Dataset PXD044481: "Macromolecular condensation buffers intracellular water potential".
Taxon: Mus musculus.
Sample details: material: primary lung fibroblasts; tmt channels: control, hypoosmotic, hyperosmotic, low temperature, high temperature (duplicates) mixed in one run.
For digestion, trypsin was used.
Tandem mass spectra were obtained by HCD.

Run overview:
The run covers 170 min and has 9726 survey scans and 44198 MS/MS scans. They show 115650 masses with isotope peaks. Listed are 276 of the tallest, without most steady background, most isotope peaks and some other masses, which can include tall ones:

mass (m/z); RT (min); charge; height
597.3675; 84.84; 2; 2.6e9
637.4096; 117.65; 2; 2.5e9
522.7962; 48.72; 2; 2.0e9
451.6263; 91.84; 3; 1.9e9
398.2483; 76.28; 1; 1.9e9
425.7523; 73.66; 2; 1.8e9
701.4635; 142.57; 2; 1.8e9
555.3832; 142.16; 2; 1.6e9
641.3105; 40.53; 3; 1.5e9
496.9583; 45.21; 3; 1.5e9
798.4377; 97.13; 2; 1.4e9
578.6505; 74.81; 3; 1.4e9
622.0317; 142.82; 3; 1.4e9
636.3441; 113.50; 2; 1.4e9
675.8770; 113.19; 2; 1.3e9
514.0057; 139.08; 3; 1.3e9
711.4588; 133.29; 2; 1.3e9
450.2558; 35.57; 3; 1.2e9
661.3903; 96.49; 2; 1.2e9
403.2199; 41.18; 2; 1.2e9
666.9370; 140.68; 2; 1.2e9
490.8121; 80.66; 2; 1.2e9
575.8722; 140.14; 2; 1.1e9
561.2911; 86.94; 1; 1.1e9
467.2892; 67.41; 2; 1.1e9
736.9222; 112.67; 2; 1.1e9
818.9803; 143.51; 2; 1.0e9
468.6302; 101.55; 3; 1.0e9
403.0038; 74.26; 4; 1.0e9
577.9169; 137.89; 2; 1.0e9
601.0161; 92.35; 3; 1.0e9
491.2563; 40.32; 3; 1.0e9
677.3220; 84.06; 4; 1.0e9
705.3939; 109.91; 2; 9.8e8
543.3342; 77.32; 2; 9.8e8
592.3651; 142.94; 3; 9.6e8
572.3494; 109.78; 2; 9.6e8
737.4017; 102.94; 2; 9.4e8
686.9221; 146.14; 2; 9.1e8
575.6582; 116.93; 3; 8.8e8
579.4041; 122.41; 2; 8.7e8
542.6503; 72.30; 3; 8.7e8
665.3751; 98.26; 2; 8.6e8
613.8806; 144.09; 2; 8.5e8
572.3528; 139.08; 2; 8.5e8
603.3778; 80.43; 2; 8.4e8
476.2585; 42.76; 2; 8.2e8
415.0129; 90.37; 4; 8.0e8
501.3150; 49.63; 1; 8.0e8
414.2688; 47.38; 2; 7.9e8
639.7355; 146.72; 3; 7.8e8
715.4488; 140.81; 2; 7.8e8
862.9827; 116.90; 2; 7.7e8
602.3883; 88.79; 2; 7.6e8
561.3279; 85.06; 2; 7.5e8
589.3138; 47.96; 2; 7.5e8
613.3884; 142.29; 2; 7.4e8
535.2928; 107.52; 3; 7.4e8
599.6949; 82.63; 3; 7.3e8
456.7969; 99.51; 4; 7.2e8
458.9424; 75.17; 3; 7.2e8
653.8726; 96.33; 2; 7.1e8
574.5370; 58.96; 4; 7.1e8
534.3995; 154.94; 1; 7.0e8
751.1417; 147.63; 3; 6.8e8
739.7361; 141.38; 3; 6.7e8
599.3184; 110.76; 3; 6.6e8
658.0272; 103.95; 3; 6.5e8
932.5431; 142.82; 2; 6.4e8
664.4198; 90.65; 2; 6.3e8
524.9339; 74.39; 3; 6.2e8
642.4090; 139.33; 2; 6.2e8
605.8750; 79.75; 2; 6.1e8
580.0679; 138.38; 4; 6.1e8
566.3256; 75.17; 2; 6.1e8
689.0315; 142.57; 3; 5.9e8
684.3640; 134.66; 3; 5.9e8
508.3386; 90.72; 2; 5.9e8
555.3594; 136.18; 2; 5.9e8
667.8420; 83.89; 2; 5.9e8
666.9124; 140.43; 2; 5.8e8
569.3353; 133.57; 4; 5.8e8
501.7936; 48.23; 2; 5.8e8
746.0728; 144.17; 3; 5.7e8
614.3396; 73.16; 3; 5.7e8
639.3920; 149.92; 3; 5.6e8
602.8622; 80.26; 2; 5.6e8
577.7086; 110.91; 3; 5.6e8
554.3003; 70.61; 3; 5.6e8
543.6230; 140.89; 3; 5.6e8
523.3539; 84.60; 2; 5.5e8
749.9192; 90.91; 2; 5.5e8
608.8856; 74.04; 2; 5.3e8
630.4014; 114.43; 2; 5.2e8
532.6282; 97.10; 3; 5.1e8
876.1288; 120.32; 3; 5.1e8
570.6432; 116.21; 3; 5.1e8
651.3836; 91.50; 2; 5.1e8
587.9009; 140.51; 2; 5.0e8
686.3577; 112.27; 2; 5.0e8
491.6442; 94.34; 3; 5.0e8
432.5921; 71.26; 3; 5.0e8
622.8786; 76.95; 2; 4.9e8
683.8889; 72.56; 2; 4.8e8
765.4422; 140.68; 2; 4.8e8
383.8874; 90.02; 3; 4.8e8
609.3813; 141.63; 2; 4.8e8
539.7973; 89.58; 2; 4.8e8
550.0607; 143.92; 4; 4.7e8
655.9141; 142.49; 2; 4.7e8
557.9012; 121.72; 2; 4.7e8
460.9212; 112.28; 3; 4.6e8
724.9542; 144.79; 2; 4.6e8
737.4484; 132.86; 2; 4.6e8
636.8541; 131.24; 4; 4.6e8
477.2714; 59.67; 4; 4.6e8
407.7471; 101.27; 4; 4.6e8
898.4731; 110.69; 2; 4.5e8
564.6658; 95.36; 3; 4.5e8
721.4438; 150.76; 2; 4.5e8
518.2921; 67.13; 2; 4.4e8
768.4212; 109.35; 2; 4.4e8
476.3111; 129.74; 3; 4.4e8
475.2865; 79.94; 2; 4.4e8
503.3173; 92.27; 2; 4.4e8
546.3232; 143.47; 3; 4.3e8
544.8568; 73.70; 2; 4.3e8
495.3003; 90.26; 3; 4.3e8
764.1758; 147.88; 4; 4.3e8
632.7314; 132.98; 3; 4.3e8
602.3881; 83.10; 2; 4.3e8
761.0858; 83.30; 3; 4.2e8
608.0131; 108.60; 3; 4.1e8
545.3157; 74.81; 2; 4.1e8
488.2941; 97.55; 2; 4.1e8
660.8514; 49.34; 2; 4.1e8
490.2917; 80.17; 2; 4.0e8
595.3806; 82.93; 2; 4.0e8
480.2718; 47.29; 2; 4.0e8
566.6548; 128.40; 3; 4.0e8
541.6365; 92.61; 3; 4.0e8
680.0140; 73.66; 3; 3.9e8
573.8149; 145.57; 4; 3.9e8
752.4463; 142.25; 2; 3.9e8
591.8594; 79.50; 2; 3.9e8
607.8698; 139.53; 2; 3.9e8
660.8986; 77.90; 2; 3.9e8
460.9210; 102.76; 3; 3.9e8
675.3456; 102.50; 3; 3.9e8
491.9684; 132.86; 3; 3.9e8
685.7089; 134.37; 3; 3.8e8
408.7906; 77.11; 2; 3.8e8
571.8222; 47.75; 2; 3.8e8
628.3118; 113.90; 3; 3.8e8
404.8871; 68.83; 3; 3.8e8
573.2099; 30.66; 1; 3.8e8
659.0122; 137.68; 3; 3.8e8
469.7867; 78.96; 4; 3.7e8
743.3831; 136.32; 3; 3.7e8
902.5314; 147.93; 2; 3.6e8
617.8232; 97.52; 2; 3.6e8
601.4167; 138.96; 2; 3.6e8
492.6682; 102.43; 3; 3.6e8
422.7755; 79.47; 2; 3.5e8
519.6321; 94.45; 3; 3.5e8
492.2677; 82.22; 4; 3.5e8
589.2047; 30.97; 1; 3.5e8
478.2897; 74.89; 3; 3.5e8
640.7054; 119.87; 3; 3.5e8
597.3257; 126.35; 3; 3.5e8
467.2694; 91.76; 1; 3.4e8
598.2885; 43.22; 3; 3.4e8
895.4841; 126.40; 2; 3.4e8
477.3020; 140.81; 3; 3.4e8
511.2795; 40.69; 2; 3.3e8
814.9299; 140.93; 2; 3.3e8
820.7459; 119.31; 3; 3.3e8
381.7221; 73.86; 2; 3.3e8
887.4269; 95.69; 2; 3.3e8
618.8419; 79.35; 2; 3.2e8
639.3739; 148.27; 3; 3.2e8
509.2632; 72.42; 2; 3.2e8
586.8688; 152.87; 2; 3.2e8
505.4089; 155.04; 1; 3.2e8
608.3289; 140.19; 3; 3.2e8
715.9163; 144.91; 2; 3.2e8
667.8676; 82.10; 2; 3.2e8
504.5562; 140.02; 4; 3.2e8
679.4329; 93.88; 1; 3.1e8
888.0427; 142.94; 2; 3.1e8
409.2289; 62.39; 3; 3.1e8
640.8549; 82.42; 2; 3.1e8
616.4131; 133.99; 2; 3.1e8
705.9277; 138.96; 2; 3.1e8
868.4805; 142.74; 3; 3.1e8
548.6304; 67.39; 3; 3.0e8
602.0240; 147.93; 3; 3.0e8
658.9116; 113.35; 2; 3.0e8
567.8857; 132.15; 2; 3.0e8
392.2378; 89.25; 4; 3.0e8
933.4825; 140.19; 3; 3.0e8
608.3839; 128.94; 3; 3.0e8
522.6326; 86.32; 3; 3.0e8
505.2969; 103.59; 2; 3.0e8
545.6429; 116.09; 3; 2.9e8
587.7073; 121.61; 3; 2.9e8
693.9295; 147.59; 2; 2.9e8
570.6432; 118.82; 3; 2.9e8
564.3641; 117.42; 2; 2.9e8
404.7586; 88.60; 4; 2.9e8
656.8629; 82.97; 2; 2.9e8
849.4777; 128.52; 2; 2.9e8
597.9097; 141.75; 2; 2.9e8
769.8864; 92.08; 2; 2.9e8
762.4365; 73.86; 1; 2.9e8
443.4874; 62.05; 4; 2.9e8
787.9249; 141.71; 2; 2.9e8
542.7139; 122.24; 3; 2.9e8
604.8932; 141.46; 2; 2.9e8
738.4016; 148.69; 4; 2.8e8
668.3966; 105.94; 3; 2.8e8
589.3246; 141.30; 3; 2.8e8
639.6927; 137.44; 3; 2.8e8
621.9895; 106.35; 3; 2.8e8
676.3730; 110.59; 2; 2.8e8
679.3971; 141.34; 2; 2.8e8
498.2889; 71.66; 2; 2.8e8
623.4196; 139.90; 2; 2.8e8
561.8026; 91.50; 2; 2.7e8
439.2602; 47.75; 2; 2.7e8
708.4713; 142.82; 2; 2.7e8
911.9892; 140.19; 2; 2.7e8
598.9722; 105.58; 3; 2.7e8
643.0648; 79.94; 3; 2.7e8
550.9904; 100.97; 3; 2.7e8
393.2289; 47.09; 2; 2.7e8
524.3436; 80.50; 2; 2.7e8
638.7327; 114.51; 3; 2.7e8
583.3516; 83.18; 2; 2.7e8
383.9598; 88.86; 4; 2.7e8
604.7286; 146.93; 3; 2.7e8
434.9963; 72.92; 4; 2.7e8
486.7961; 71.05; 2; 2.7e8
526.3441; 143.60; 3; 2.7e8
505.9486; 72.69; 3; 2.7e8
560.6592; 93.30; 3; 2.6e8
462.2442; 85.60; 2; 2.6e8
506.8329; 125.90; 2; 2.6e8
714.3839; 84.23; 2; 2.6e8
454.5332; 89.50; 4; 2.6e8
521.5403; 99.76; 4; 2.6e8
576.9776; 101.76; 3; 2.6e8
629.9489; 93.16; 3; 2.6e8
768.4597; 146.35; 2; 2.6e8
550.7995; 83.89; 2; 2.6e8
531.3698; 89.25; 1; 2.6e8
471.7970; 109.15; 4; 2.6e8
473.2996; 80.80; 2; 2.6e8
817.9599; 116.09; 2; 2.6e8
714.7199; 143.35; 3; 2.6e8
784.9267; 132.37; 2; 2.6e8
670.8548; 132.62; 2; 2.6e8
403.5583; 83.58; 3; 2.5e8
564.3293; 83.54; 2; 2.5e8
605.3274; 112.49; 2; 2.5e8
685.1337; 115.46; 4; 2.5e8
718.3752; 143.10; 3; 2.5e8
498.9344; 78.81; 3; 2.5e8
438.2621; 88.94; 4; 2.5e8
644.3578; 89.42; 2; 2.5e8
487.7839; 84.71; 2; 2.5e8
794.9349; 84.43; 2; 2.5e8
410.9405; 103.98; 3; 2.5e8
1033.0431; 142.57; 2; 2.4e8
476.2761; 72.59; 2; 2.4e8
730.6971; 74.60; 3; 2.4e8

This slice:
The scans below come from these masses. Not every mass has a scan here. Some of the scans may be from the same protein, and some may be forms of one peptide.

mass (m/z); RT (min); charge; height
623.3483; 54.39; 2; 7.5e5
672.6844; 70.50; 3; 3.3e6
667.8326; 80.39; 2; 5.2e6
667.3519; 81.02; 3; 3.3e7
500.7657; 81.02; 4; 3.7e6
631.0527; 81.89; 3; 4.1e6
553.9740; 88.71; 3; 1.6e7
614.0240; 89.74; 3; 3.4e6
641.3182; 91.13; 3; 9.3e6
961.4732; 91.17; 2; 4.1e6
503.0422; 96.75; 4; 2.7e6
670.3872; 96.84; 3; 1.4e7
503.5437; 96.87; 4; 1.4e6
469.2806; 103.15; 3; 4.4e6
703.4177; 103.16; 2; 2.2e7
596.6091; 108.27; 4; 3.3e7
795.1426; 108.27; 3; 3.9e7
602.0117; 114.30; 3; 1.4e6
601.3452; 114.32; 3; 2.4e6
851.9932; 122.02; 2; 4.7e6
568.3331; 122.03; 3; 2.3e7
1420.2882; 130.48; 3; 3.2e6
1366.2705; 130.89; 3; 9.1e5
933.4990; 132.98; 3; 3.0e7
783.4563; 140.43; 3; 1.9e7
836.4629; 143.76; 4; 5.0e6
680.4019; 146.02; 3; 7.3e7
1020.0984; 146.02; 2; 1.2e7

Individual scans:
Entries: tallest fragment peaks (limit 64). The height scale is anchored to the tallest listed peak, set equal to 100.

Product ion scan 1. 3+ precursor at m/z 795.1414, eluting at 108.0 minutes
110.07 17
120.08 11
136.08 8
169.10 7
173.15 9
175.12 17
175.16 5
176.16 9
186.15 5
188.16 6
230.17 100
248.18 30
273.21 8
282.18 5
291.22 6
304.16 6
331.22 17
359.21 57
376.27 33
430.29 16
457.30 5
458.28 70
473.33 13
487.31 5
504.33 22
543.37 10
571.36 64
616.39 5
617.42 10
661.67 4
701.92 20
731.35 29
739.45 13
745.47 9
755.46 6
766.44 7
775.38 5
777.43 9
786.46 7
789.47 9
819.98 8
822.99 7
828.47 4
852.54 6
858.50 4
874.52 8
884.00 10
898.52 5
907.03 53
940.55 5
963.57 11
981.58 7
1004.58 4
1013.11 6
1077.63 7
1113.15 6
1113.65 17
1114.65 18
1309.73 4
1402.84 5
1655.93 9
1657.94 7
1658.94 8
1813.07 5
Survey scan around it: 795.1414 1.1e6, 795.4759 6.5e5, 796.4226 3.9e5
Putative peptide: [TMT6plex]-EVLPALEGNK[TMT6plex]EQIQK[TMT6plex]
P(correct): 0.99
Runners-up: none in contention
Source protein: Prefoldin subunit 2 (Pfdn2, O70591)
Fragment annotation: 376.27: y1, 504.33: y2, 617.42: y3, 745.47: y4, 874.52: y5, 616.39: y6++, 1402.84: y8, 701.92: y8++, 766.44: y9++, 822.99: y10++, 858.50: y11++, 1813.07: y12, 907.03: y12++, 963.57: y13++, 1013.11: y14++, 359.21: b1, 458.28: b2, 571.36: b3, 739.45: b5, 852.54: b6, 981.58: b7, 755.46: b10++, 819.98: b11++, 884.00: b12++, 940.55: b13++, 1004.58: b14++, 487.31: y2-NH3, 898.52: y12-NH3++, 331.22: a1, 430.29: a2, 543.37: a3, 789.47: precursor-NH3+++, 169.10: internal PA, 282.18: internal LPA, 230.17: whole tag

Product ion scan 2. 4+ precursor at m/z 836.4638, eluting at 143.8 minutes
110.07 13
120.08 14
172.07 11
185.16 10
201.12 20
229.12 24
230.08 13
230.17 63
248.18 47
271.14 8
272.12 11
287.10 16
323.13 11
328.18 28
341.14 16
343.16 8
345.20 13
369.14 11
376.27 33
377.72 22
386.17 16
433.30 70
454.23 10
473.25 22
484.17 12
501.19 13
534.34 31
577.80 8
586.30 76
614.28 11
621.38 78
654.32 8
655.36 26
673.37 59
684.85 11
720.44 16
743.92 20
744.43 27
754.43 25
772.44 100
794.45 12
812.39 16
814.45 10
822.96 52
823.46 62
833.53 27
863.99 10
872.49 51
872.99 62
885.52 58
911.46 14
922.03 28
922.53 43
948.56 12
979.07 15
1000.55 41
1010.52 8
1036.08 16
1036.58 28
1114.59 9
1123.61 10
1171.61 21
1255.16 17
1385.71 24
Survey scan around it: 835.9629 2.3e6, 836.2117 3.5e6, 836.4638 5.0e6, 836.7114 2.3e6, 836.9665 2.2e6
Putative peptide: [TMT6plex]-DQLSVLDNGVDIVVGTPGRLDDLVSTGK[TMT6plex] selected as M+2
P(correct): 0.99
Runners-up: none in contention
Source protein: ATP-dependent RNA helicase DDX1 (Ddx1, Q91VR5)
Fragment annotation: 376.27: y1, 433.30: y2, 534.34: y3, 621.38: y4, 720.44: y5, 833.53: y6, 948.56: y7, 743.92: y12++, 794.45: y13++, 822.96: y14++, 872.49: y15++, 922.03: y16++, 1036.08: y18++, 345.20: b1, 473.25: b2, 673.37: b4, 772.44: b5, 885.52: b6, 1000.55: b7, 1114.59: b8, 1171.61: b9, 1385.71: b11, 655.36: b4-H2O, 754.43: b5-H2O, 172.07: internal NG, 201.12: internal LS, 229.12: internal LD, 230.08: internal DN, 271.14: internal NGV, 272.12: internal GVD, 287.10: internal DNG, 328.18: internal VLD, 343.16: internal LDN, 386.17: internal DNGV, 654.32: internal PGRLDD, 230.17: whole tag, 744.43: y12++ M+1, 823.46: y14++ M+1, 872.99: y15++ M+1, 922.53: y16++ M+1, 1036.58: y18++ M+1

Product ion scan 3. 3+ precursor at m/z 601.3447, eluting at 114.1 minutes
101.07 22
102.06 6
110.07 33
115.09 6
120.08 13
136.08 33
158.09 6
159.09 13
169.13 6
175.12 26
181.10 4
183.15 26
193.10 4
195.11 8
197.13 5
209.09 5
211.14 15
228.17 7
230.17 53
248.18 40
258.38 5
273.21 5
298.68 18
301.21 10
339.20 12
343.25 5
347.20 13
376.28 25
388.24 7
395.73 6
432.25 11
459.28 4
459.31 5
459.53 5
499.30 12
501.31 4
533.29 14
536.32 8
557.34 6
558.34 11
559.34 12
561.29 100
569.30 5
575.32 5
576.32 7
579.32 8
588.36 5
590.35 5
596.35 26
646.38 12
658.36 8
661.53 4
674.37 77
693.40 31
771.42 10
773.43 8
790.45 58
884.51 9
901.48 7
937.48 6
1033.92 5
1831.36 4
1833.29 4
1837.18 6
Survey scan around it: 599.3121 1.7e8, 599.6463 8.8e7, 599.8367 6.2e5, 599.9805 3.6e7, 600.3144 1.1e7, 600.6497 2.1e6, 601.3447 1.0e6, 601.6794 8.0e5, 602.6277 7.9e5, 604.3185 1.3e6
Putative peptide: [TMT6plex]-AMEIPLQPPPPVQR
P(correct): 0.99
Runners-up: none in contention
Source protein: Golgi reassembly-stacking protein 1 (Gorasp1, Q91X51)
Fragment annotation: 175.12: y1, 499.30: y4, 596.35: y5, 298.68: y5++, 693.40: y6, 347.20: y6++, 790.45: y7, 395.73: y7++, 301.21: b1, 432.25: b2, 561.29: b3, 674.37: b4, 771.42: b5, 884.51: b6, 158.09: y1-NH3, 579.32: y5-NH3, 773.43: y7-NH3, 901.48: y8-NH3, 273.21: a1, 533.29: a3, 646.38: a4, 169.13: internal PV-CO, 183.15: internal IP-CO, 195.11: internal PP, 197.13: internal PV, 211.14: internal IP, 339.20: internal PLQ, 101.07: Q immonium, 102.06: E immonium, 230.17: whole tag

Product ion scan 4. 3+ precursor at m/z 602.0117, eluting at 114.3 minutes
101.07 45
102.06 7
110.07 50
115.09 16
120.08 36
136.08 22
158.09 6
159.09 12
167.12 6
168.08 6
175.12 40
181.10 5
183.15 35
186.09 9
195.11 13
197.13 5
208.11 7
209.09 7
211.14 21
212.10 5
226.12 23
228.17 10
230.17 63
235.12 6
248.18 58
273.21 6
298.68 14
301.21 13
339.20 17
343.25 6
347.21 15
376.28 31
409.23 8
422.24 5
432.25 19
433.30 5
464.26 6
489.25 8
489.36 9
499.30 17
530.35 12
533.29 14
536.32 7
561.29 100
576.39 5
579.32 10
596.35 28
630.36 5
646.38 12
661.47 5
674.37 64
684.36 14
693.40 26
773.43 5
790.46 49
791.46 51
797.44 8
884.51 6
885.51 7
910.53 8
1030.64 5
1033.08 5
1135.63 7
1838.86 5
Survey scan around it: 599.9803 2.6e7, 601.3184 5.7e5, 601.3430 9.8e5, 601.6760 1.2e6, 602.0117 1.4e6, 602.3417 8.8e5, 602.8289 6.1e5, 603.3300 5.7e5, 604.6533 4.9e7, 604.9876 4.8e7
Putative peptide: [TMT6plex]-AMEIPLQPPPPVQR selected as M+2
P(correct): 0.99
Runners-up: none in contention
Source protein: Golgi reassembly-stacking protein 1 (Gorasp1, Q91X51)
Fragment annotation: 175.12: y1, 499.30: y4, 596.35: y5, 298.68: y5++, 693.40: y6, 347.21: y6++, 790.46: y7, 301.21: b1, 432.25: b2, 561.29: b3, 674.37: b4, 884.51: b6, 158.09: y1-NH3, 579.32: y5-NH3, 773.43: y7-NH3, 273.21: a1, 533.29: a3, 646.38: a4, 339.20: internal PLQ, 422.24: internal PPVQ, 630.36: internal PLQPPP, 101.07: Q immonium, 102.06: E immonium, 230.17: whole tag, 791.46: y7 M+1, 885.51: b6 M+1

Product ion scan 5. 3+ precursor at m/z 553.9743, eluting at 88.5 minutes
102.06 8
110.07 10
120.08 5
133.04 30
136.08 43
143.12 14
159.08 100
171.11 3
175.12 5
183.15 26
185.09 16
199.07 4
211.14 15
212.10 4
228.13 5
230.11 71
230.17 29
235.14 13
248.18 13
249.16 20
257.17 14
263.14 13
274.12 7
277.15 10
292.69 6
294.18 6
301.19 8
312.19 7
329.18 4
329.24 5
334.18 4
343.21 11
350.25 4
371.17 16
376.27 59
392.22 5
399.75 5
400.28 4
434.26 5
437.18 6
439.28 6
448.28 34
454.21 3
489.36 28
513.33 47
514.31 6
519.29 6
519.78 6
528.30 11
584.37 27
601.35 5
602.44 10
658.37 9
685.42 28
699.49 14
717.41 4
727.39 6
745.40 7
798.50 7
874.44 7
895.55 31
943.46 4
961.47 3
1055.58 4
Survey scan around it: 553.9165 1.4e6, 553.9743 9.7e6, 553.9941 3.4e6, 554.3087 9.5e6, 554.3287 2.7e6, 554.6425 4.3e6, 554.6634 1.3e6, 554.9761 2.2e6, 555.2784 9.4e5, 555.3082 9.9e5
Putative peptide: TGAVYLC[Carbamidomethyl]PLTAHK[TMT6plex]
P(correct): 0.99
Runners-up: none in contention
Source protein: Integrin alpha-3 (Itga3, Q62470)
Fragment annotation: 376.27: y1, 513.33: y2, 257.17: y2++, 584.37: y3, 292.69: y3++, 685.42: y4, 343.21: y4++, 798.50: y5, 399.75: y5++, 895.55: y6, 448.28: y6++, 1055.58: y7, 528.30: y7++, 159.08: b2, 230.11: b3, 329.18: b4, 439.28: y6-H2O++, 519.29: y7-H2O++, 519.78: y7-NH3++, 212.10: b3-H2O, 301.19: a4, 143.12: internal AV-CO, 171.11: internal AV, 183.15: internal PL-CO, 211.14: internal PL, 228.13: internal GAV, 235.14: internal VY-CO, 249.16: internal YL-CO, 263.14: internal VY, 274.12: internal LC[Carbamidomethyl], 277.15: internal YL, 294.18: internal PLT-H2O, 312.19: internal PLT, 334.18: internal AVY, 371.17: internal LC[Carbamidomethyl]P, 437.18: internal YLC[Carbamidomethyl], 110.07: H immonium, 133.04: C(cam) immonium, 136.08: Y immonium, 230.17: whole tag

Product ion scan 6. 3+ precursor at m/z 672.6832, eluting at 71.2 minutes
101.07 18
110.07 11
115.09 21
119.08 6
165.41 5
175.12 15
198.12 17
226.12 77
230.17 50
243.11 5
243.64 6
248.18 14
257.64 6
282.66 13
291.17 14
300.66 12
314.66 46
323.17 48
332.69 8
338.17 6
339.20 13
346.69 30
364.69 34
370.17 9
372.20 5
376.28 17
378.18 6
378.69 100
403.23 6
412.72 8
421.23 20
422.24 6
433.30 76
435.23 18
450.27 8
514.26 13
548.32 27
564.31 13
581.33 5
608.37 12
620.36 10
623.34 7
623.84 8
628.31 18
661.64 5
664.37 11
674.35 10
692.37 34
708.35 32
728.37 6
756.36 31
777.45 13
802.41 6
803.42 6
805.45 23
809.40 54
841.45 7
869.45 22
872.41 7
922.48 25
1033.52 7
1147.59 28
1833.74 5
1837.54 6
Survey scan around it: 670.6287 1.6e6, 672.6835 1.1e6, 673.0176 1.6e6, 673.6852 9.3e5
Putative peptide: [TMT6plex]-M[Oxidation]HNQIPQITC[Carbamidomethyl]DGK[TMT6plex]
P(correct): 0.99
Runners-up: none in contention
Source protein: ATP-dependent RNA helicase DDX1 (Ddx1, Q91VR5)
Fragment annotation: 376.28: y1, 433.30: y2, 548.32: y3, 708.35: y4, 809.40: y5, 922.48: y6, 1147.59: y8, 514.26: b2, 257.64: b2++, 628.31: b3, 314.66: b3++, 756.36: b4, 378.69: b4++, 869.45: b5, 435.23: b5++, 1033.52: y7-NH3, 450.27: b2-CH4SO, 564.31: b3-CH4SO, 692.37: b4-CH4SO, 370.17: b4-NH3++, 805.45: b5-CH4SO, 728.37: a4, 841.45: a5, 198.12: internal PQ-CO, 226.12: internal PQ, 243.11: internal NQ, 339.20: internal QIP, 101.07: Q immonium, 110.07: H immonium, 230.17: whole tag

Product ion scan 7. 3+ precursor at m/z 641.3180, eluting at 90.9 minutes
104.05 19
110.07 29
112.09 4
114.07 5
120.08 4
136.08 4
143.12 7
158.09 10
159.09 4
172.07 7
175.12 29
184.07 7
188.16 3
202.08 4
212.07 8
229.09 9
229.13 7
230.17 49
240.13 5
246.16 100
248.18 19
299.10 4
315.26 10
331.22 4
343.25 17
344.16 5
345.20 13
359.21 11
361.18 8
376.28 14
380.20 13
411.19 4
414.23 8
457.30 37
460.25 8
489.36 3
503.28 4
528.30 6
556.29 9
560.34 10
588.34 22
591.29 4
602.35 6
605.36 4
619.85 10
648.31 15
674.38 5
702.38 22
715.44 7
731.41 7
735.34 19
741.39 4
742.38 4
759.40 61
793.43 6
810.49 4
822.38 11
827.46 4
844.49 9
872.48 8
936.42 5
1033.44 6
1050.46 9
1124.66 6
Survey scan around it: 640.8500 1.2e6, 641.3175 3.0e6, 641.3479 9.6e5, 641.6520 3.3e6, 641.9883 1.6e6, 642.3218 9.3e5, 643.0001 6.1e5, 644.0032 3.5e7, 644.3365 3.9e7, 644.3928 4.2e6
Putative peptide: [TMT6plex]-INMNGINNSSGMVDAR
P(correct): 0.99
Runners-up: none in contention
Source protein: Ubiquitin-conjugating enzyme E2 variant 2 (Ube2v2, Q9D2M8)
Fragment annotation: 175.12: y1, 246.16: y2, 361.18: y3, 460.25: y4, 591.29: y5, 648.31: y6, 735.34: y7, 822.38: y8, 936.42: y9, 1050.46: y10, 343.25: b1, 457.30: b2, 588.34: b3, 702.38: b4, 759.40: b5, 872.48: b6, 158.09: y1-NH3, 229.13: y2-NH3, 344.16: y3-NH3, 1033.44: y10-NH3, 741.39: b5-H2O, 742.38: b5-NH3, 315.26: a1, 560.34: a3, 674.38: a4, 731.41: a5, 844.49: a6, 172.07: internal NG, 184.07: internal NS-H2O, 202.08: internal NS, 229.09: internal NN, 104.05: M immonium, 112.09: R-NH3 immonium, 230.17: whole tag

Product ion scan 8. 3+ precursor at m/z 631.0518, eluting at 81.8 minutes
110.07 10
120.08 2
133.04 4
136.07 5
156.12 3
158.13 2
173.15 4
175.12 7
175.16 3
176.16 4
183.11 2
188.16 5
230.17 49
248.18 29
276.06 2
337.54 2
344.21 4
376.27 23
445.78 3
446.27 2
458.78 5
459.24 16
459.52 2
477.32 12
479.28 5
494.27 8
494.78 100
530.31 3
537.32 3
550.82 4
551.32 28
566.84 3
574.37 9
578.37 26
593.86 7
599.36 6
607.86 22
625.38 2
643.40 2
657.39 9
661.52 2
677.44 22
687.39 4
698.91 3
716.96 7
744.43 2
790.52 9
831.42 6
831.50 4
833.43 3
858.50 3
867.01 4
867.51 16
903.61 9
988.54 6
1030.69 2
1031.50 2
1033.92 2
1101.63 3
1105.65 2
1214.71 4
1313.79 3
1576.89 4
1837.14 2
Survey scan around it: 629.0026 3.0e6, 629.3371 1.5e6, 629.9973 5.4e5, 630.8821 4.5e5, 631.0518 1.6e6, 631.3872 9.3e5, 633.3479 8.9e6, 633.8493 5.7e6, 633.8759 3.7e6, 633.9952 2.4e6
Putative peptide: [TMT6plex]-NDK[TMT6plex]GDIIVTTK[TMT6plex]
P(correct): 0.99
Runners-up: none in contention
Source protein: Exocyst complex component 2 (Exoc2, Q9D4H1)
Fragment annotation: 376.27: y1, 477.32: y2, 578.37: y3, 677.44: y4, 790.52: y5, 903.61: y6, 716.96: y9++, 344.21: b1, 459.24: b2, 988.54: b5, 494.78: b5++, 1101.63: b6, 551.32: b6++, 1214.71: b7, 607.86: b7++, 1313.79: b8, 657.39: b8++, 698.91: b9-H2O++, 625.38: precursor-NH3+++, 530.31: internal DK[TMT6plex]G, 643.40: internal K[TMT6plex]GDI, 230.17: whole tag

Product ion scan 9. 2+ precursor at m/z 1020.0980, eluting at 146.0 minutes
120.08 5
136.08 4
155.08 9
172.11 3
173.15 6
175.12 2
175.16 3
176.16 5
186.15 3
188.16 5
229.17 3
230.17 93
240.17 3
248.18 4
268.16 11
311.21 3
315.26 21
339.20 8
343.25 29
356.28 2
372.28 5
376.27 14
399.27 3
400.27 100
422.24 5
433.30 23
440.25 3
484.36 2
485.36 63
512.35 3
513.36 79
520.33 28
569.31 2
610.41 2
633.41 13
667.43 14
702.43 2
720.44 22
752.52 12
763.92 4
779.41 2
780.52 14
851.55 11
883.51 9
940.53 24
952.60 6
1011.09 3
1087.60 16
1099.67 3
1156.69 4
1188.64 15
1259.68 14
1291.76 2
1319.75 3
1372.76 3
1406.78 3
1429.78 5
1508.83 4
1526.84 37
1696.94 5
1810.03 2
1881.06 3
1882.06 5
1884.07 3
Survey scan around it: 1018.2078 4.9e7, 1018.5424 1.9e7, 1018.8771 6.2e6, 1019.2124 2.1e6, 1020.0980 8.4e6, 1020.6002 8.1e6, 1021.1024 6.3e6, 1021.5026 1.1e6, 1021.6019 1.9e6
Putative peptide: [TMT6plex]-LGLPGLATFGYSLSGK[TMT6plex]
P(correct): 0.99
Runners-up: none in contention
Source protein: Integrin alpha-3 (Itga3, Q62470)
Fragment annotation: 376.27: y1, 433.30: y2, 520.33: y3, 633.41: y4, 720.44: y5, 883.51: y6, 940.53: y7, 1087.60: y8, 1188.64: y9, 1259.68: y10, 1372.76: y11, 1429.78: y12, 1526.84: y13, 763.92: y13++, 1696.94: y15, 343.25: b1, 400.27: b2, 513.36: b3, 610.41: b4, 667.43: b5, 780.52: b6, 851.55: b7, 952.60: b8, 1099.67: b9, 1156.69: b10, 1319.75: b11, 1406.78: b12, 702.43: y5-H2O, 1508.83: y13-H2O, 315.26: a1, 372.28: a2, 485.36: a3, 752.52: a6, 1291.76: a11, 1011.09: precursor-H2O++, 155.08: internal PG, 268.16: internal GLP, 339.20: internal PGLA, 440.25: internal PGLAT, 120.08: F immonium, 136.08: Y immonium, 230.17: whole tag

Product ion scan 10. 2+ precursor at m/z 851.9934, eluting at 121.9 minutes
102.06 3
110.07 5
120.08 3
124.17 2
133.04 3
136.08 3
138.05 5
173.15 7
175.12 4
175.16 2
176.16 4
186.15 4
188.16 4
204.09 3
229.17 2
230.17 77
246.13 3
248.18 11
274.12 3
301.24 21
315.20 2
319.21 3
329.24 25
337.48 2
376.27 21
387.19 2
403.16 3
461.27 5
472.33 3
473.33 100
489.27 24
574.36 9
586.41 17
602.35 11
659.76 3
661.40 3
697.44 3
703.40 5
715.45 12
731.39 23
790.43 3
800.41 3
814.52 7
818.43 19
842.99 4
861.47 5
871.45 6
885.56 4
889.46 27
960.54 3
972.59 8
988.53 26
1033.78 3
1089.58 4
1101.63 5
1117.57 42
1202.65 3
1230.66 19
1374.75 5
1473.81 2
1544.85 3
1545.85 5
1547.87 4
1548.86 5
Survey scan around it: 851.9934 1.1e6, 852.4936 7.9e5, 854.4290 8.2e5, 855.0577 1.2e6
Putative peptide: [TMT6plex]-VC[Carbamidomethyl]LESAVELPK[TMT6plex]
P(correct): 0.99
Runners-up: none in contention
Source protein: Lys-63-specific deubiquitinase BRCC36 (Brcc3, P46737)
Fragment annotation: 376.27: y1, 473.33: y2, 586.41: y3, 715.45: y4, 814.52: y5, 885.56: y6, 972.59: y7, 1101.63: y8, 1374.75: y10, 329.24: b1, 489.27: b2, 602.35: b3, 731.39: b4, 818.43: b5, 889.46: b6, 988.53: b7, 1117.57: b8, 1230.66: b9, 697.44: y4-H2O, 800.41: b5-H2O, 871.45: b6-H2O, 301.24: a1, 461.27: a2, 574.36: a3, 703.40: a4, 790.43: a5, 861.47: a6, 960.54: a7, 1089.58: a8, 842.99: precursor-H2O++, 246.13: internal C[Carbamidomethyl]L-CO, 274.12: internal C[Carbamidomethyl]L, 387.19: internal ESAV, 403.16: internal C[Carbamidomethyl]LE, 102.06: E immonium, 133.04: C(cam) immonium, 230.17: whole tag

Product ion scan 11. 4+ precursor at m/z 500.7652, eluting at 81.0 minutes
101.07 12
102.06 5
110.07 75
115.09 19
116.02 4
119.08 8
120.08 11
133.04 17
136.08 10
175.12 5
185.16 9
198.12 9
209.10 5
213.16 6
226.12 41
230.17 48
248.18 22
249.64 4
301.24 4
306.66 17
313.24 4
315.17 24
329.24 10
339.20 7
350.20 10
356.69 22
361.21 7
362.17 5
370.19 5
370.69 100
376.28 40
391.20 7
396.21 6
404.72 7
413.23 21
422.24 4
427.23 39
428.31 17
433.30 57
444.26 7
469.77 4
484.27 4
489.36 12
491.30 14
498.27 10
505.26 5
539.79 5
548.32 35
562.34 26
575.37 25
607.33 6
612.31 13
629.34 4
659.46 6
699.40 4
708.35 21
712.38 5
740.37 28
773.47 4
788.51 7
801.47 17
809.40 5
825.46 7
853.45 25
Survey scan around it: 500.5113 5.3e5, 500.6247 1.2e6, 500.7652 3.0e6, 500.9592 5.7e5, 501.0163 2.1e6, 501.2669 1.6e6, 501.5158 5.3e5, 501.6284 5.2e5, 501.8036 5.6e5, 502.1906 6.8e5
Against scan 6, the neutral mass is about 16.00 Da lighter. The peaks in common include that scan's y1, y2, y3, y4 and y5. Moved by the same mass, divided by the ion's charge: scan 6's b2 to 498.27, b2++ to 249.64, b3 to 612.31, b3++ to 306.66, b4 to 740.37.
Putative peptide: [TMT6plex]-MHNQIPQITC[Carbamidomethyl]DGK[TMT6plex]
P(correct): 0.99
Runners-up: none in contention
Source protein: ATP-dependent RNA helicase DDX1 (Ddx1, Q91VR5)
Fragment annotation: 376.28: y1, 433.30: y2, 548.32: y3, 708.35: y4, 809.40: y5, 361.21: b1, 498.27: b2, 249.64: b2++, 612.31: b3, 306.66: b3++, 740.37: b4, 370.69: b4++, 853.45: b5, 427.23: b5++, 539.79: b7++, 362.17: b4-NH3++, 712.38: a4, 825.46: a5, 198.12: internal PQ-CO, 226.12: internal PQ, 339.20: internal QIP, 101.07: Q immonium, 110.07: H immonium, 133.04: C(cam) immonium, 230.17: whole tag
Looks chimeric with: [TMT6plex]-VVFPEHADK[TMT6plex] [z=3] - 428.31: b2, 491.30: y2, 562.34: y3, 575.37: b3, 699.40: y4, 801.47: b5

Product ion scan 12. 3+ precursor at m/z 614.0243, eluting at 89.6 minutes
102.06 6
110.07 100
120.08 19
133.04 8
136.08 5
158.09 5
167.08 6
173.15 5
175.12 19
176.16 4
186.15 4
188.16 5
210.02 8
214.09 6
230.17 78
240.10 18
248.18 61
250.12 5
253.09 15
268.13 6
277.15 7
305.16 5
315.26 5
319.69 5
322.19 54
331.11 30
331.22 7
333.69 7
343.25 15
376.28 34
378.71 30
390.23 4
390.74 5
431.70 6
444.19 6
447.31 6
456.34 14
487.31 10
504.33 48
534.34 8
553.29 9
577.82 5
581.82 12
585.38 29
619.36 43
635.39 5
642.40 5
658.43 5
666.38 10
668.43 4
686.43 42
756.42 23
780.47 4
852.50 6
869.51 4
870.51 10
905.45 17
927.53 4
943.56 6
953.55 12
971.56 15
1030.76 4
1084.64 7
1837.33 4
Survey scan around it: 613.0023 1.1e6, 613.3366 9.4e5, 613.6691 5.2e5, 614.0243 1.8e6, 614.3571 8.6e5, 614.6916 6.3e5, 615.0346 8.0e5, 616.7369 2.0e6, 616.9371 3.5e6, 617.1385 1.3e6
Putative peptide: [TMT6plex]-LLETPSTLHDQK[TMT6plex]
P(correct): 0.99
Runners-up: none in contention
Source protein: Exocyst complex component 2 (Exoc2, Q9D4H1)
Fragment annotation: 376.28: y1, 504.33: y2, 619.36: y3, 756.42: y4, 378.71: y4++, 869.51: y5, 577.82: y8++, 343.25: b1, 456.34: b2, 585.38: b3, 686.43: b4, 870.51: b6, 971.56: b7, 1084.64: b8, 487.31: y2-NH3, 852.50: b6-H2O, 953.55: b7-H2O, 315.26: a1, 658.43: a4, 943.56: a7, 253.09: internal HD, 102.06: E immonium, 110.07: H immonium, 230.17: whole tag
Looks chimeric with: [TMT6plex]-EHGLIFM[Oxidation]ETSAK[TMT6plex] [z=3] - 447.31: y2, 534.34: y3, 553.29: b3, 635.39: y4, 666.38: b4

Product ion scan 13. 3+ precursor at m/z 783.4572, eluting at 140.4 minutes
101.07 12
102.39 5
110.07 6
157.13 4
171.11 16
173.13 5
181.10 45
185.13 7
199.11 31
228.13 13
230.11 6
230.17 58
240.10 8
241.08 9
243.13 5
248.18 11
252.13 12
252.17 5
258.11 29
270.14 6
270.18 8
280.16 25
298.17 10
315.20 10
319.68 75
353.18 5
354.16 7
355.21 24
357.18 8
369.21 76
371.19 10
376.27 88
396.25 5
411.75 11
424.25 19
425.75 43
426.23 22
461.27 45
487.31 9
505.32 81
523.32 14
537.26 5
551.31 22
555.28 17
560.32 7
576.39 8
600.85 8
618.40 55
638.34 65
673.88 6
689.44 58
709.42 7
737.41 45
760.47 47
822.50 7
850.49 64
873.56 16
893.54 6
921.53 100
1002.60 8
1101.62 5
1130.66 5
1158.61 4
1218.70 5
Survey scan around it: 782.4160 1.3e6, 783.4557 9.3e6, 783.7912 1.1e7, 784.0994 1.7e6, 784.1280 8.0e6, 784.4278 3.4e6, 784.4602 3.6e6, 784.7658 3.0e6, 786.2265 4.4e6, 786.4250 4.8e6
Putative peptide: [TMT6plex]-GHVDVLAPTVQELAALEK[TMT6plex]
P(correct): 0.99
Runners-up: none in contention
Source protein: ATP-dependent RNA helicase DDX1 (Ddx1, Q91VR5)
Fragment annotation: 376.27: y1, 505.32: y2, 618.40: y3, 689.44: y4, 760.47: y5, 873.56: y6, 1002.60: y7, 1130.66: y8, 424.25: b2, 523.32: b3, 638.34: b4, 319.68: b4++, 737.41: b5, 369.21: b5++, 850.49: b6, 425.75: b6++, 921.53: b7, 461.27: b7++, 560.32: b9++, 1218.70: b10, 673.88: b11++, 487.31: y2-H2O, 1101.62: b9-H2O, 551.31: b9-H2O++, 600.85: b10-H2O++, 396.25: a2, 709.42: a5, 822.50: a6, 893.54: a7, 157.13: internal LA-CO, 171.11: internal PT-CO, 181.10: internal PT-H2O, 185.13: internal LA, 199.11: internal PT, 228.13: internal VQ, 230.11: internal QE-CO, 240.10: internal QE-H2O, 243.13: internal EL, 252.13: internal APT-H2O, 258.11: internal QE, 270.14: internal APT, 280.16: internal PTV-H2O, 298.17: internal PTV, 353.18: internal QEL-H2O, 357.18: internal VQE, 371.19: internal QEL, 426.23: internal PTVQ, 555.28: internal PTVQE, 101.07: Q immonium, 110.07: H immonium, 230.17: whole tag

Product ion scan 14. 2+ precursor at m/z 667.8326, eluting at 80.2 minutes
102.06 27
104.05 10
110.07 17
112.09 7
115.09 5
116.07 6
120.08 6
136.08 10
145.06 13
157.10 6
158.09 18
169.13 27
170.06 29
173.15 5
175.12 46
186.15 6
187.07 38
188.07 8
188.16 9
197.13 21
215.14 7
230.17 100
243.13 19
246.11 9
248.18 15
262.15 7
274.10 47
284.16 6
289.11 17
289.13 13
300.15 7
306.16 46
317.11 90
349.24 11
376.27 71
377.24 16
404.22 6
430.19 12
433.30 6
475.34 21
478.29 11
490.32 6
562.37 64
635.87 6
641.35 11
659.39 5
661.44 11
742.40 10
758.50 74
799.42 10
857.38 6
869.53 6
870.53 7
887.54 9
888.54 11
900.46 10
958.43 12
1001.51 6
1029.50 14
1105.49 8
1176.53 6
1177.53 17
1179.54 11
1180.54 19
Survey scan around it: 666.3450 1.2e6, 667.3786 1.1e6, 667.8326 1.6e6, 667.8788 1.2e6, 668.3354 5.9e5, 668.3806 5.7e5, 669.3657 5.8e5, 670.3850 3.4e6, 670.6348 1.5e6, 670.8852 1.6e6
Putative peptide: [TMT6plex]-FTYTGTEMR
P(correct): 0.99
Runners-up: none in contention
Source protein: Lys-63-specific deubiquitinase BRCC36 (Brcc3, P46737)
Fragment annotation: 175.12: y1, 306.16: y2, 857.38: y7, 958.43: y8, 377.24: b1, 478.29: b2, 641.35: b3, 742.40: b4, 799.42: b5, 900.46: b6, 1029.50: b7, 158.09: y1-NH3, 289.13: y2-NH3, 349.24: a1, 1001.51: a7, 102.06: E immonium, 104.05: M immonium, 112.09: R-NH3 immonium, 120.08: F immonium, 136.08: Y immonium, 230.17: whole tag

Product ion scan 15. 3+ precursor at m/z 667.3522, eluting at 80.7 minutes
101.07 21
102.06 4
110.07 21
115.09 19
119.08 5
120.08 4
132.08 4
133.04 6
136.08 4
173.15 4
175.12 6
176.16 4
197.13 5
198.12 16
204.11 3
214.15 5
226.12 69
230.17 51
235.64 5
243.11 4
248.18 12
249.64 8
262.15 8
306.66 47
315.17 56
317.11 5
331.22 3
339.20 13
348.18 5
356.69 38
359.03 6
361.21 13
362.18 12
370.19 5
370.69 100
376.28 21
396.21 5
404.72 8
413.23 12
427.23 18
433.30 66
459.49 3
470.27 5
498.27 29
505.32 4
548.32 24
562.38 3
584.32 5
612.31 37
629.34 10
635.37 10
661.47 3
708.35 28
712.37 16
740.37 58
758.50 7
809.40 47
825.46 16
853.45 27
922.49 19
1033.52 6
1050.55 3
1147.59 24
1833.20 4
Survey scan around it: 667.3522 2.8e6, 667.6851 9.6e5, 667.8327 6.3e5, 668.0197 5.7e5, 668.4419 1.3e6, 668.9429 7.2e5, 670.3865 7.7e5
Same neutral mass as scan 11, in a different charge state and at about the same time. The peaks in common include scan 11's b4++, b5, b5++, y1, y2, y3, y4 and y5.
Putative peptide: [TMT6plex]-MHNQIPQITC[Carbamidomethyl]DGK[TMT6plex]
P(correct): 0.99
Runners-up: none in contention
Source protein: ATP-dependent RNA helicase DDX1 (Ddx1, Q91VR5)
Fragment annotation: 376.28: y1, 433.30: y2, 548.32: y3, 708.35: y4, 809.40: y5, 922.49: y6, 1050.55: y7, 1147.59: y8, 361.21: b1, 498.27: b2, 249.64: b2++, 612.31: b3, 306.66: b3++, 740.37: b4, 370.69: b4++, 853.45: b5, 427.23: b5++, 1033.52: y7-NH3, 362.18: b4-NH3++, 470.27: a2, 584.32: a3, 712.37: a4, 825.46: a5, 198.12: internal PQ-CO, 226.12: internal PQ, 243.11: internal NQ, 339.20: internal QIP, 101.07: Q immonium, 110.07: H immonium, 133.04: C(cam) immonium, 230.17: whole tag

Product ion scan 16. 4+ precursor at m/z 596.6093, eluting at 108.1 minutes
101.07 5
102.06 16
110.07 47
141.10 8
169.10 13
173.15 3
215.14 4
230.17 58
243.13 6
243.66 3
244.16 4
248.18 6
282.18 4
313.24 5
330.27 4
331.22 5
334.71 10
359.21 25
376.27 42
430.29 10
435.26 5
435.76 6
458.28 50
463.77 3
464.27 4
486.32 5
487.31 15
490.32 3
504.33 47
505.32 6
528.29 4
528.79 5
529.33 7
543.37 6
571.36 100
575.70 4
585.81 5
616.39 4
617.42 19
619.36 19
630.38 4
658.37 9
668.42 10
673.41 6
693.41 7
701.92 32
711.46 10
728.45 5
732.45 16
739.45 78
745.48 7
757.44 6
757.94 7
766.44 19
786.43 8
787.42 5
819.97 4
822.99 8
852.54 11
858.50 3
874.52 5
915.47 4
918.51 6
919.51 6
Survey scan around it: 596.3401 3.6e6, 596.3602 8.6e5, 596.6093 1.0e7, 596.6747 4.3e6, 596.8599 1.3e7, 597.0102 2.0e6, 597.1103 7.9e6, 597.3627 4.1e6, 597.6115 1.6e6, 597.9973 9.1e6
Same neutral mass as scan 1, in a different charge state and at about the same time. Recurring here: scan 1's y3, y4, y5, y6++, y8++, y9++, y10++ and y11++.
Putative peptide: [TMT6plex]-EVLPALEGNK[TMT6plex]EQIQK[TMT6plex]
P(correct): 0.99
Runners-up: none in contention
Source protein: Prefoldin subunit 2 (Pfdn2, O70591)
Fragment annotation: 376.27: y1, 504.33: y2, 617.42: y3, 745.48: y4, 874.52: y5, 616.39: y6++, 673.41: y7++, 701.92: y8++, 766.44: y9++, 822.99: y10++, 858.50: y11++, 359.21: b1, 458.28: b2, 571.36: b3, 668.42: b4, 739.45: b5, 852.54: b6, 819.97: b11++, 486.32: y2-H2O, 487.31: y2-NH3, 244.16: y2-NH3++, 728.45: y4-NH3, 693.41: y8-NH3++, 757.44: y9-H2O++, 757.94: y9-NH3++, 331.22: a1, 430.29: a2, 543.37: a3, 711.46: a5, 141.10: internal PA-CO, 169.10: internal PA, 215.14: internal LE-CO, 243.13: internal LE, 282.18: internal LPA, 529.33: internal GNK[TMT6plex], 658.37: internal EGNK[TMT6plex], 101.07: Q immonium, 102.06: E immonium, 230.17: whole tag

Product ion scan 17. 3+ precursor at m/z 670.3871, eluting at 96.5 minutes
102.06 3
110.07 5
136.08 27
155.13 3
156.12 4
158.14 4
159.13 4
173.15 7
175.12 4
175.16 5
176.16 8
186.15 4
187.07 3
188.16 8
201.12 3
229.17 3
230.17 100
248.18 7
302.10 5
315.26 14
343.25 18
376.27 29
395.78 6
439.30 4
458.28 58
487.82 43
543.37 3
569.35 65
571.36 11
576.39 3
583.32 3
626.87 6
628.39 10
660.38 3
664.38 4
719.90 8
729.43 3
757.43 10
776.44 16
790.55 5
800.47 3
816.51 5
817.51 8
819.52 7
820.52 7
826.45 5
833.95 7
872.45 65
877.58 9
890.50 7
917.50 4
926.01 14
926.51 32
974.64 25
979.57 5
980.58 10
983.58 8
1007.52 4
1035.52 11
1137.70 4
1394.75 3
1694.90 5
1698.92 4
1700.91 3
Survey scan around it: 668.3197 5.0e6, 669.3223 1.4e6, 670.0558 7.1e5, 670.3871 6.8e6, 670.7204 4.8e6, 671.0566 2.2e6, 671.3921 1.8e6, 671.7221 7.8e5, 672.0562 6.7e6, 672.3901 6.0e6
Putative peptide: [TMT6plex]-LDLGEDYPSGK[TMT6plex]K[TMT6plex]
P(correct): 0.99
Runners-up: none in contention
Source protein: ATP-dependent RNA helicase DHX15 (Dhx15, O35286)
Fragment annotation: 376.27: y1, 790.55: y3, 395.78: y3++, 877.58: y4, 439.30: y4++, 974.64: y5, 487.82: y5++, 1137.70: y6, 569.35: y6++, 626.87: y7++, 719.90: y9++, 776.44: y10++, 833.95: y11++, 343.25: b1, 458.28: b2, 571.36: b3, 628.39: b4, 757.43: b5, 872.45: b6, 1035.52: b7, 315.26: a1, 543.37: a3, 729.43: a5, 1007.52: a7, 664.38: precursor-H2O+++, 187.07: internal GE, 302.10: internal GED, 102.06: E immonium, 136.08: Y immonium, 230.17: whole tag

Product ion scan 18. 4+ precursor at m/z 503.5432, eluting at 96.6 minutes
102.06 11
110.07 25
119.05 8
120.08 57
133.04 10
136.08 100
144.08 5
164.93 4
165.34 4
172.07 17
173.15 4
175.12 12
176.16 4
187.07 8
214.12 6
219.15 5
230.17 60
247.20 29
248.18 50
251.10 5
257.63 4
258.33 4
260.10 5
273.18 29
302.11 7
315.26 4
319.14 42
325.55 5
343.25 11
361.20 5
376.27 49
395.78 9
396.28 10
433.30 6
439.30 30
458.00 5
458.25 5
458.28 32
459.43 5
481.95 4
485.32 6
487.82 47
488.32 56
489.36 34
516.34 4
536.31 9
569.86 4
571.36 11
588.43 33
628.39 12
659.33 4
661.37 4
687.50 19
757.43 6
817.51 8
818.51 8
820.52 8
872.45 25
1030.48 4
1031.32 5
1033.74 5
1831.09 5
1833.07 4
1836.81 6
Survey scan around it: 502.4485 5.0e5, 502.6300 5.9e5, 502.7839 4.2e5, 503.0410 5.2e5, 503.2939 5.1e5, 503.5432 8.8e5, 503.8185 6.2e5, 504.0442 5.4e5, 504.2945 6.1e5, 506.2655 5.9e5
Putative peptide: [TMT6plex]-LDLGEDYPSGK[TMT6plex]K[TMT6plex] selected as M+2
P(correct): 0.99
Runners-up: none in contention
Source protein: ATP-dependent RNA helicase DHX15 (Dhx15, O35286)
Fragment annotation: 376.27: y1, 395.78: y3++, 439.30: y4++, 487.82: y5++, 325.55: y5+++, 343.25: b1, 458.28: b2, 571.36: b3, 628.39: b4, 757.43: b5, 872.45: b6, 315.26: a1, 102.06: E immonium, 136.08: Y immonium, 230.17: whole tag, 396.28: y3++ M+1, 488.32: y5++ M+1

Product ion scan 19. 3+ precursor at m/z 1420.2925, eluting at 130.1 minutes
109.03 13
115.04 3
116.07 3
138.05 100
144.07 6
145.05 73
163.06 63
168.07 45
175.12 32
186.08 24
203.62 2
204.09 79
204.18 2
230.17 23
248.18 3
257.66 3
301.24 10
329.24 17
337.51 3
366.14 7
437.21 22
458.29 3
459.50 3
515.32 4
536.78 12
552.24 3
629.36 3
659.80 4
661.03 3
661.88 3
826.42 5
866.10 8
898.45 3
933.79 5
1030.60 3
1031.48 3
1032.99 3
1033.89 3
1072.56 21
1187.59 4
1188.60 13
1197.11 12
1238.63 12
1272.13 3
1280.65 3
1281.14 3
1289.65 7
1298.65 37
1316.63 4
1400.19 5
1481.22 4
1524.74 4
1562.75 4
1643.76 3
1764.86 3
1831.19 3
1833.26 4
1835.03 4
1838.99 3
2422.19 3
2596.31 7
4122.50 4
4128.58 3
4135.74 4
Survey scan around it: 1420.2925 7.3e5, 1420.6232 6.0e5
Putative peptide: [TMT6plex]-VWN[Glycan:HexNAc2Hex9]STFIEDYK[TMT6plex]DFDR selected as M+1
P(correct): 0.90
Runners-up: none in contention
Source protein: Integrin alpha-3 (Itga3, Q62470)
Fragment annotation: 175.12: y1, 437.21: y3, 552.24: y4, 1072.56: y6, 536.78: y6++, 1187.59: y7, 1316.63: y8, 1764.86: y12, 1032.99: y14++, 329.24: b1, 515.32: b2, 629.36: b3, 301.24: a1, 138.05: ox HexNAc fragment, 144.07: ox HexNAc fragment, 168.07: ox HexNAc-2H2O, 186.08: ox HexNAc-H2O, 204.09: ox HexNAc, 366.14: ox HexHexNAc, 866.10: Y1+++, 933.79: Y2+++, 1197.11: Y0++, 1298.65: Y1++, 1400.19: Y2++, 1481.22: Y3++, 2596.31: Y1, 230.17: whole tag, 1188.60: y7 M+1

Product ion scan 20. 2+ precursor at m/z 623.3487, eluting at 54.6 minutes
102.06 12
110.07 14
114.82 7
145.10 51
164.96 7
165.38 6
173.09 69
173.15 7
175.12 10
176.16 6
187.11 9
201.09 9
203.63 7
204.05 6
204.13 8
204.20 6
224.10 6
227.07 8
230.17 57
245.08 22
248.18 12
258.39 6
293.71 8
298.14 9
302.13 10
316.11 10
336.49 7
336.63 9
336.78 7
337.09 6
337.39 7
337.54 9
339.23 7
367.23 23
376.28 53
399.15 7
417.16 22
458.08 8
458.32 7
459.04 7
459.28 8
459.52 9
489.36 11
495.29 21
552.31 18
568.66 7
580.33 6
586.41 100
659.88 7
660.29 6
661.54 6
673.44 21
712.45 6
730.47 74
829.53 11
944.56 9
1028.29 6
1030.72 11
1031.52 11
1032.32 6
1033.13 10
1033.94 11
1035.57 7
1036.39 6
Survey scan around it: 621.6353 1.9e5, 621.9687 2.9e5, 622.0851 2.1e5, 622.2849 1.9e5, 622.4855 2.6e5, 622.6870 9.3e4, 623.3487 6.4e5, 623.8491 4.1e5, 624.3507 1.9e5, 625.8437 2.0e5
Putative peptide: TAEDVGSPLK[TMT6plex]
P(correct): 0.99
Runners-up: none in contention
Source protein: Integrin alpha-3 (Itga3, Q62470)
Fragment annotation: 376.28: y1, 489.36: y2, 586.41: y3, 673.44: y4, 730.47: y5, 829.53: y6, 944.56: y7, 173.09: b2, 302.13: b3, 417.16: b4, 712.45: y5-H2O, 399.15: b4-H2O, 145.10: a2, 201.09: internal AE, 227.07: internal ED-H2O, 245.08: internal ED, 316.11: internal AED, 102.06: E immonium, 230.17: whole tag

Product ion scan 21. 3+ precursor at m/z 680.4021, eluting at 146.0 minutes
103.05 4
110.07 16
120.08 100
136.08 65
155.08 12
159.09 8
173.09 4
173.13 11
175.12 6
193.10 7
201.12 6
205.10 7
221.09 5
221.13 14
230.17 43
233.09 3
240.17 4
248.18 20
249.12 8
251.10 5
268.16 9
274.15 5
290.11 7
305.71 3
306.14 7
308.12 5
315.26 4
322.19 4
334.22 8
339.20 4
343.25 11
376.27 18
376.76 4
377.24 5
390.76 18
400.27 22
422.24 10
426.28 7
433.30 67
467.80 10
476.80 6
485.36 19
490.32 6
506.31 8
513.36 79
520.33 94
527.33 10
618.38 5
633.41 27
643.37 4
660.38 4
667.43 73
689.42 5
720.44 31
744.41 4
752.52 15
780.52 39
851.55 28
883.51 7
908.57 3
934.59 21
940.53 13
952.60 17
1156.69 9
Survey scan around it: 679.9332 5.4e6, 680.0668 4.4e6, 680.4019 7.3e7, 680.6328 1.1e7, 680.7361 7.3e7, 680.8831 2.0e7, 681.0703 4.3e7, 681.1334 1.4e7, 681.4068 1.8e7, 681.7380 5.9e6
Same neutral mass as scan 9, in a different charge state and at about the same time. Shared peaks include scan 9's b10, y1, y2, y3, y4, y5, y6 and y7.
Putative peptide: [TMT6plex]-LGLPGLATFGYSLSGK[TMT6plex]
P(correct): 0.99
Runners-up: none in contention
Source protein: Integrin alpha-3 (Itga3, Q62470)
Fragment annotation: 376.27: y1, 433.30: y2, 520.33: y3, 633.41: y4, 720.44: y5, 883.51: y6, 940.53: y7, 343.25: b1, 400.27: b2, 513.36: b3, 667.43: b5, 780.52: b6, 851.55: b7, 952.60: b8, 1156.69: b10, 934.59: b8-H2O, 315.26: a1, 485.36: a3, 752.52: a6, 155.08: internal PG, 173.09: internal AT, 173.13: internal SL-CO, 193.10: internal GY-CO, 201.12: internal SL, 205.10: internal FG, 221.09: internal GY, 221.13: internal TF-CO, 233.09: internal YS-H2O, 249.12: internal TF, 251.10: internal YS, 268.16: internal GLP, 290.11: internal GYS-H2O, 306.14: internal TFG, 308.12: internal GYS, 339.20: internal PGLA, 120.08: F immonium, 136.08: Y immonium, 230.17: whole tag

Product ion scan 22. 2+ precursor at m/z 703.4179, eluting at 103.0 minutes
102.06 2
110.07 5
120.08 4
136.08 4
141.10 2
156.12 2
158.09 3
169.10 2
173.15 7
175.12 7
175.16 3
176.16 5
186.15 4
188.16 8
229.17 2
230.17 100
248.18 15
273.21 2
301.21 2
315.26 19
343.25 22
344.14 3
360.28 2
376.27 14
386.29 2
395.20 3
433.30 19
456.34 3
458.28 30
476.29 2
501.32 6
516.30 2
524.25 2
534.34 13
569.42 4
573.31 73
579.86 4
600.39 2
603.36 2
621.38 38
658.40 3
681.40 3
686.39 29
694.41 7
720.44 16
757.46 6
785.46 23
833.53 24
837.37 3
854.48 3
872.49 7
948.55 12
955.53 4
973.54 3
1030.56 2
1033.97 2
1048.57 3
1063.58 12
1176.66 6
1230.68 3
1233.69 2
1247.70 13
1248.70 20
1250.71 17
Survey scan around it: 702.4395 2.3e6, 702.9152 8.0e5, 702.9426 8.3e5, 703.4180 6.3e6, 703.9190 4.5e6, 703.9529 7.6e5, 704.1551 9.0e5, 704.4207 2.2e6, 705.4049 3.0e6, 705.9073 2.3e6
Putative peptide: [TMT6plex]-LDDLVSTGK[TMT6plex]
P(correct): 0.99
Runners-up: none in contention
Source protein: ATP-dependent RNA helicase DDX1 (Ddx1, Q91VR5)
Fragment annotation: 376.27: y1, 433.30: y2, 534.34: y3, 621.38: y4, 720.44: y5, 833.53: y6, 948.55: y7, 1063.58: y8, 343.25: b1, 458.28: b2, 573.31: b3, 686.39: b4, 785.46: b5, 872.49: b6, 973.54: b7, 1030.56: b8, 603.36: y4-H2O, 854.48: b6-H2O, 955.53: b7-H2O, 315.26: a1, 658.40: a4, 757.46: a5, 694.41: precursor-H2O++, 344.14: internal DDL, 230.17: whole tag

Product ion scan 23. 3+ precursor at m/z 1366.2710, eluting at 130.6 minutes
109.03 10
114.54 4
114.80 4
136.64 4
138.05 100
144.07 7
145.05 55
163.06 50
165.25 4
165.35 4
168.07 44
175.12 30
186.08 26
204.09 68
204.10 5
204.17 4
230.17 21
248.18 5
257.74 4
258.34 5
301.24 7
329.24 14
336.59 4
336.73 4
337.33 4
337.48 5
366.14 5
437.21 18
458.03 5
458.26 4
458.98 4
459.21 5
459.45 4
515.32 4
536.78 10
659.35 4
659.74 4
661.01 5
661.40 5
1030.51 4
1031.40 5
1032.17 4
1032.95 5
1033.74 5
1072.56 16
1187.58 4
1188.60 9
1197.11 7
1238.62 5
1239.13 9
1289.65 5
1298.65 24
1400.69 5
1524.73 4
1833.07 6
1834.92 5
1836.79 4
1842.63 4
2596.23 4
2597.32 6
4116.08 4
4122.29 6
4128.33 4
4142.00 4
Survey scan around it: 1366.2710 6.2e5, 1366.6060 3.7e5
Putative peptide: [TMT6plex]-VWN[Glycan:HexNAc2Hex8]STFIEDYK[TMT6plex]DFDR selected as M+1
P(correct): 0.90
Runners-up: none in contention
Source protein: Integrin alpha-3 (Itga3, Q62470)
Fragment annotation: 175.12: y1, 437.21: y3, 1072.56: y6, 536.78: y6++, 1187.58: y7, 329.24: b1, 515.32: b2, 301.24: a1, 138.05: ox HexNAc fragment, 144.07: ox HexNAc fragment, 168.07: ox HexNAc-2H2O, 186.08: ox HexNAc-H2O, 204.09: ox HexNAc, 366.14: ox HexHexNAc, 1197.11: Y0++, 1298.65: Y1++, 230.17: whole tag

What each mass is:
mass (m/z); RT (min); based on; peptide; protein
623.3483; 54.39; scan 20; TAEDVGSPLK[TMT6plex]; Itga3
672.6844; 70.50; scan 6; [TMT6plex]-M[Oxidation]HNQIPQITC[Carbamidomethyl]DGK[TMT6plex]; Ddx1
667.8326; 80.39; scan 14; [TMT6plex]-FTYTGTEMR; Brcc3
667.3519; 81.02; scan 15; [TMT6plex]-MHNQIPQITC[Carbamidomethyl]DGK[TMT6plex]; Ddx1
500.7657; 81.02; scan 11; [TMT6plex]-MHNQIPQITC[Carbamidomethyl]DGK[TMT6plex]; Ddx1
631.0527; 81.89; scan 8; [TMT6plex]-NDK[TMT6plex]GDIIVTTK[TMT6plex]; Exoc2
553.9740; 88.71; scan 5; TGAVYLC[Carbamidomethyl]PLTAHK[TMT6plex]; Itga3
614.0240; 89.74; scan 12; [TMT6plex]-LLETPSTLHDQK[TMT6plex]; Exoc2
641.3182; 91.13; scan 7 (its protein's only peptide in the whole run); [TMT6plex]-INMNGINNSSGMVDAR; Ube2v2 (rests on one peptide)
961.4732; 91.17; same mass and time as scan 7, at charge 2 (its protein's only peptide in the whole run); [TMT6plex]-INMNGINNSSGMVDAR; Ube2v2 (rests on one peptide)
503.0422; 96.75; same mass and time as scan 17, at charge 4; [TMT6plex]-LDLGEDYPSGK[TMT6plex]K[TMT6plex]; Dhx15
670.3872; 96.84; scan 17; [TMT6plex]-LDLGEDYPSGK[TMT6plex]K[TMT6plex]; Dhx15
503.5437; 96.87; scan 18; [TMT6plex]-LDLGEDYPSGK[TMT6plex]K[TMT6plex] selected as M+2; Dhx15
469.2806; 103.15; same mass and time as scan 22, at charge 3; [TMT6plex]-LDDLVSTGK[TMT6plex]; Ddx1
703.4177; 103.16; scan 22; [TMT6plex]-LDDLVSTGK[TMT6plex]; Ddx1
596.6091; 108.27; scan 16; [TMT6plex]-EVLPALEGNK[TMT6plex]EQIQK[TMT6plex]; Pfdn2
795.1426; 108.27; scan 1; [TMT6plex]-EVLPALEGNK[TMT6plex]EQIQK[TMT6plex]; Pfdn2
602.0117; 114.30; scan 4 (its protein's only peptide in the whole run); [TMT6plex]-AMEIPLQPPPPVQR selected as M+2; Gorasp1 (rests on one peptide)
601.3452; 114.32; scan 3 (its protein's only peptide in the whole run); [TMT6plex]-AMEIPLQPPPPVQR; Gorasp1 (rests on one peptide)
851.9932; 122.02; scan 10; [TMT6plex]-VC[Carbamidomethyl]LESAVELPK[TMT6plex]; Brcc3
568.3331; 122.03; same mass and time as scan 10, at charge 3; [TMT6plex]-VC[Carbamidomethyl]LESAVELPK[TMT6plex]; Brcc3
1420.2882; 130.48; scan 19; [TMT6plex]-VWN[Glycan:HexNAc2Hex9]STFIEDYK[TMT6plex]DFDR selected as M+1; Itga3
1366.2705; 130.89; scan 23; [TMT6plex]-VWN[Glycan:HexNAc2Hex8]STFIEDYK[TMT6plex]DFDR selected as M+1; Itga3
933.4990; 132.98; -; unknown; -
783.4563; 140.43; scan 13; [TMT6plex]-GHVDVLAPTVQELAALEK[TMT6plex]; Ddx1
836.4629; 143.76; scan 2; [TMT6plex]-DQLSVLDNGVDIVVGTPGRLDDLVSTGK[TMT6plex] selected as M+2; Ddx1
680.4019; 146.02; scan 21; [TMT6plex]-LGLPGLATFGYSLSGK[TMT6plex]; Itga3
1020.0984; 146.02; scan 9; [TMT6plex]-LGLPGLATFGYSLSGK[TMT6plex]; Itga3

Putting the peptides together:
- Scans 2, 6, 11, 13, 15 and 22: 4 peptides of ATP-dependent RNA helicase DDX1 (Ddx1, Q91VR5). These scans cover residues 331-358, 387-399 and 703-720 of its 740 residues.
- Scans 5, 9, 19, 20, 21 and 23: 4 peptides of Integrin alpha-3 (Itga3, Q62470). These scans cover residues 88-100, 423-438, 789-798 and 935-949 of its 1053 residues.
- Scans 8 and 12: 2 peptides of Exocyst complex component 2 (Exoc2, Q9D4H1). These scans cover residues 69-79 and 343-354 of its 924 residues.
- Scans 10 and 14: 2 peptides of Lys-63-specific deubiquitinase BRCC36 (Brcc3, P46737). These scans cover residues 52-60 and 202-212 of its 291 residues.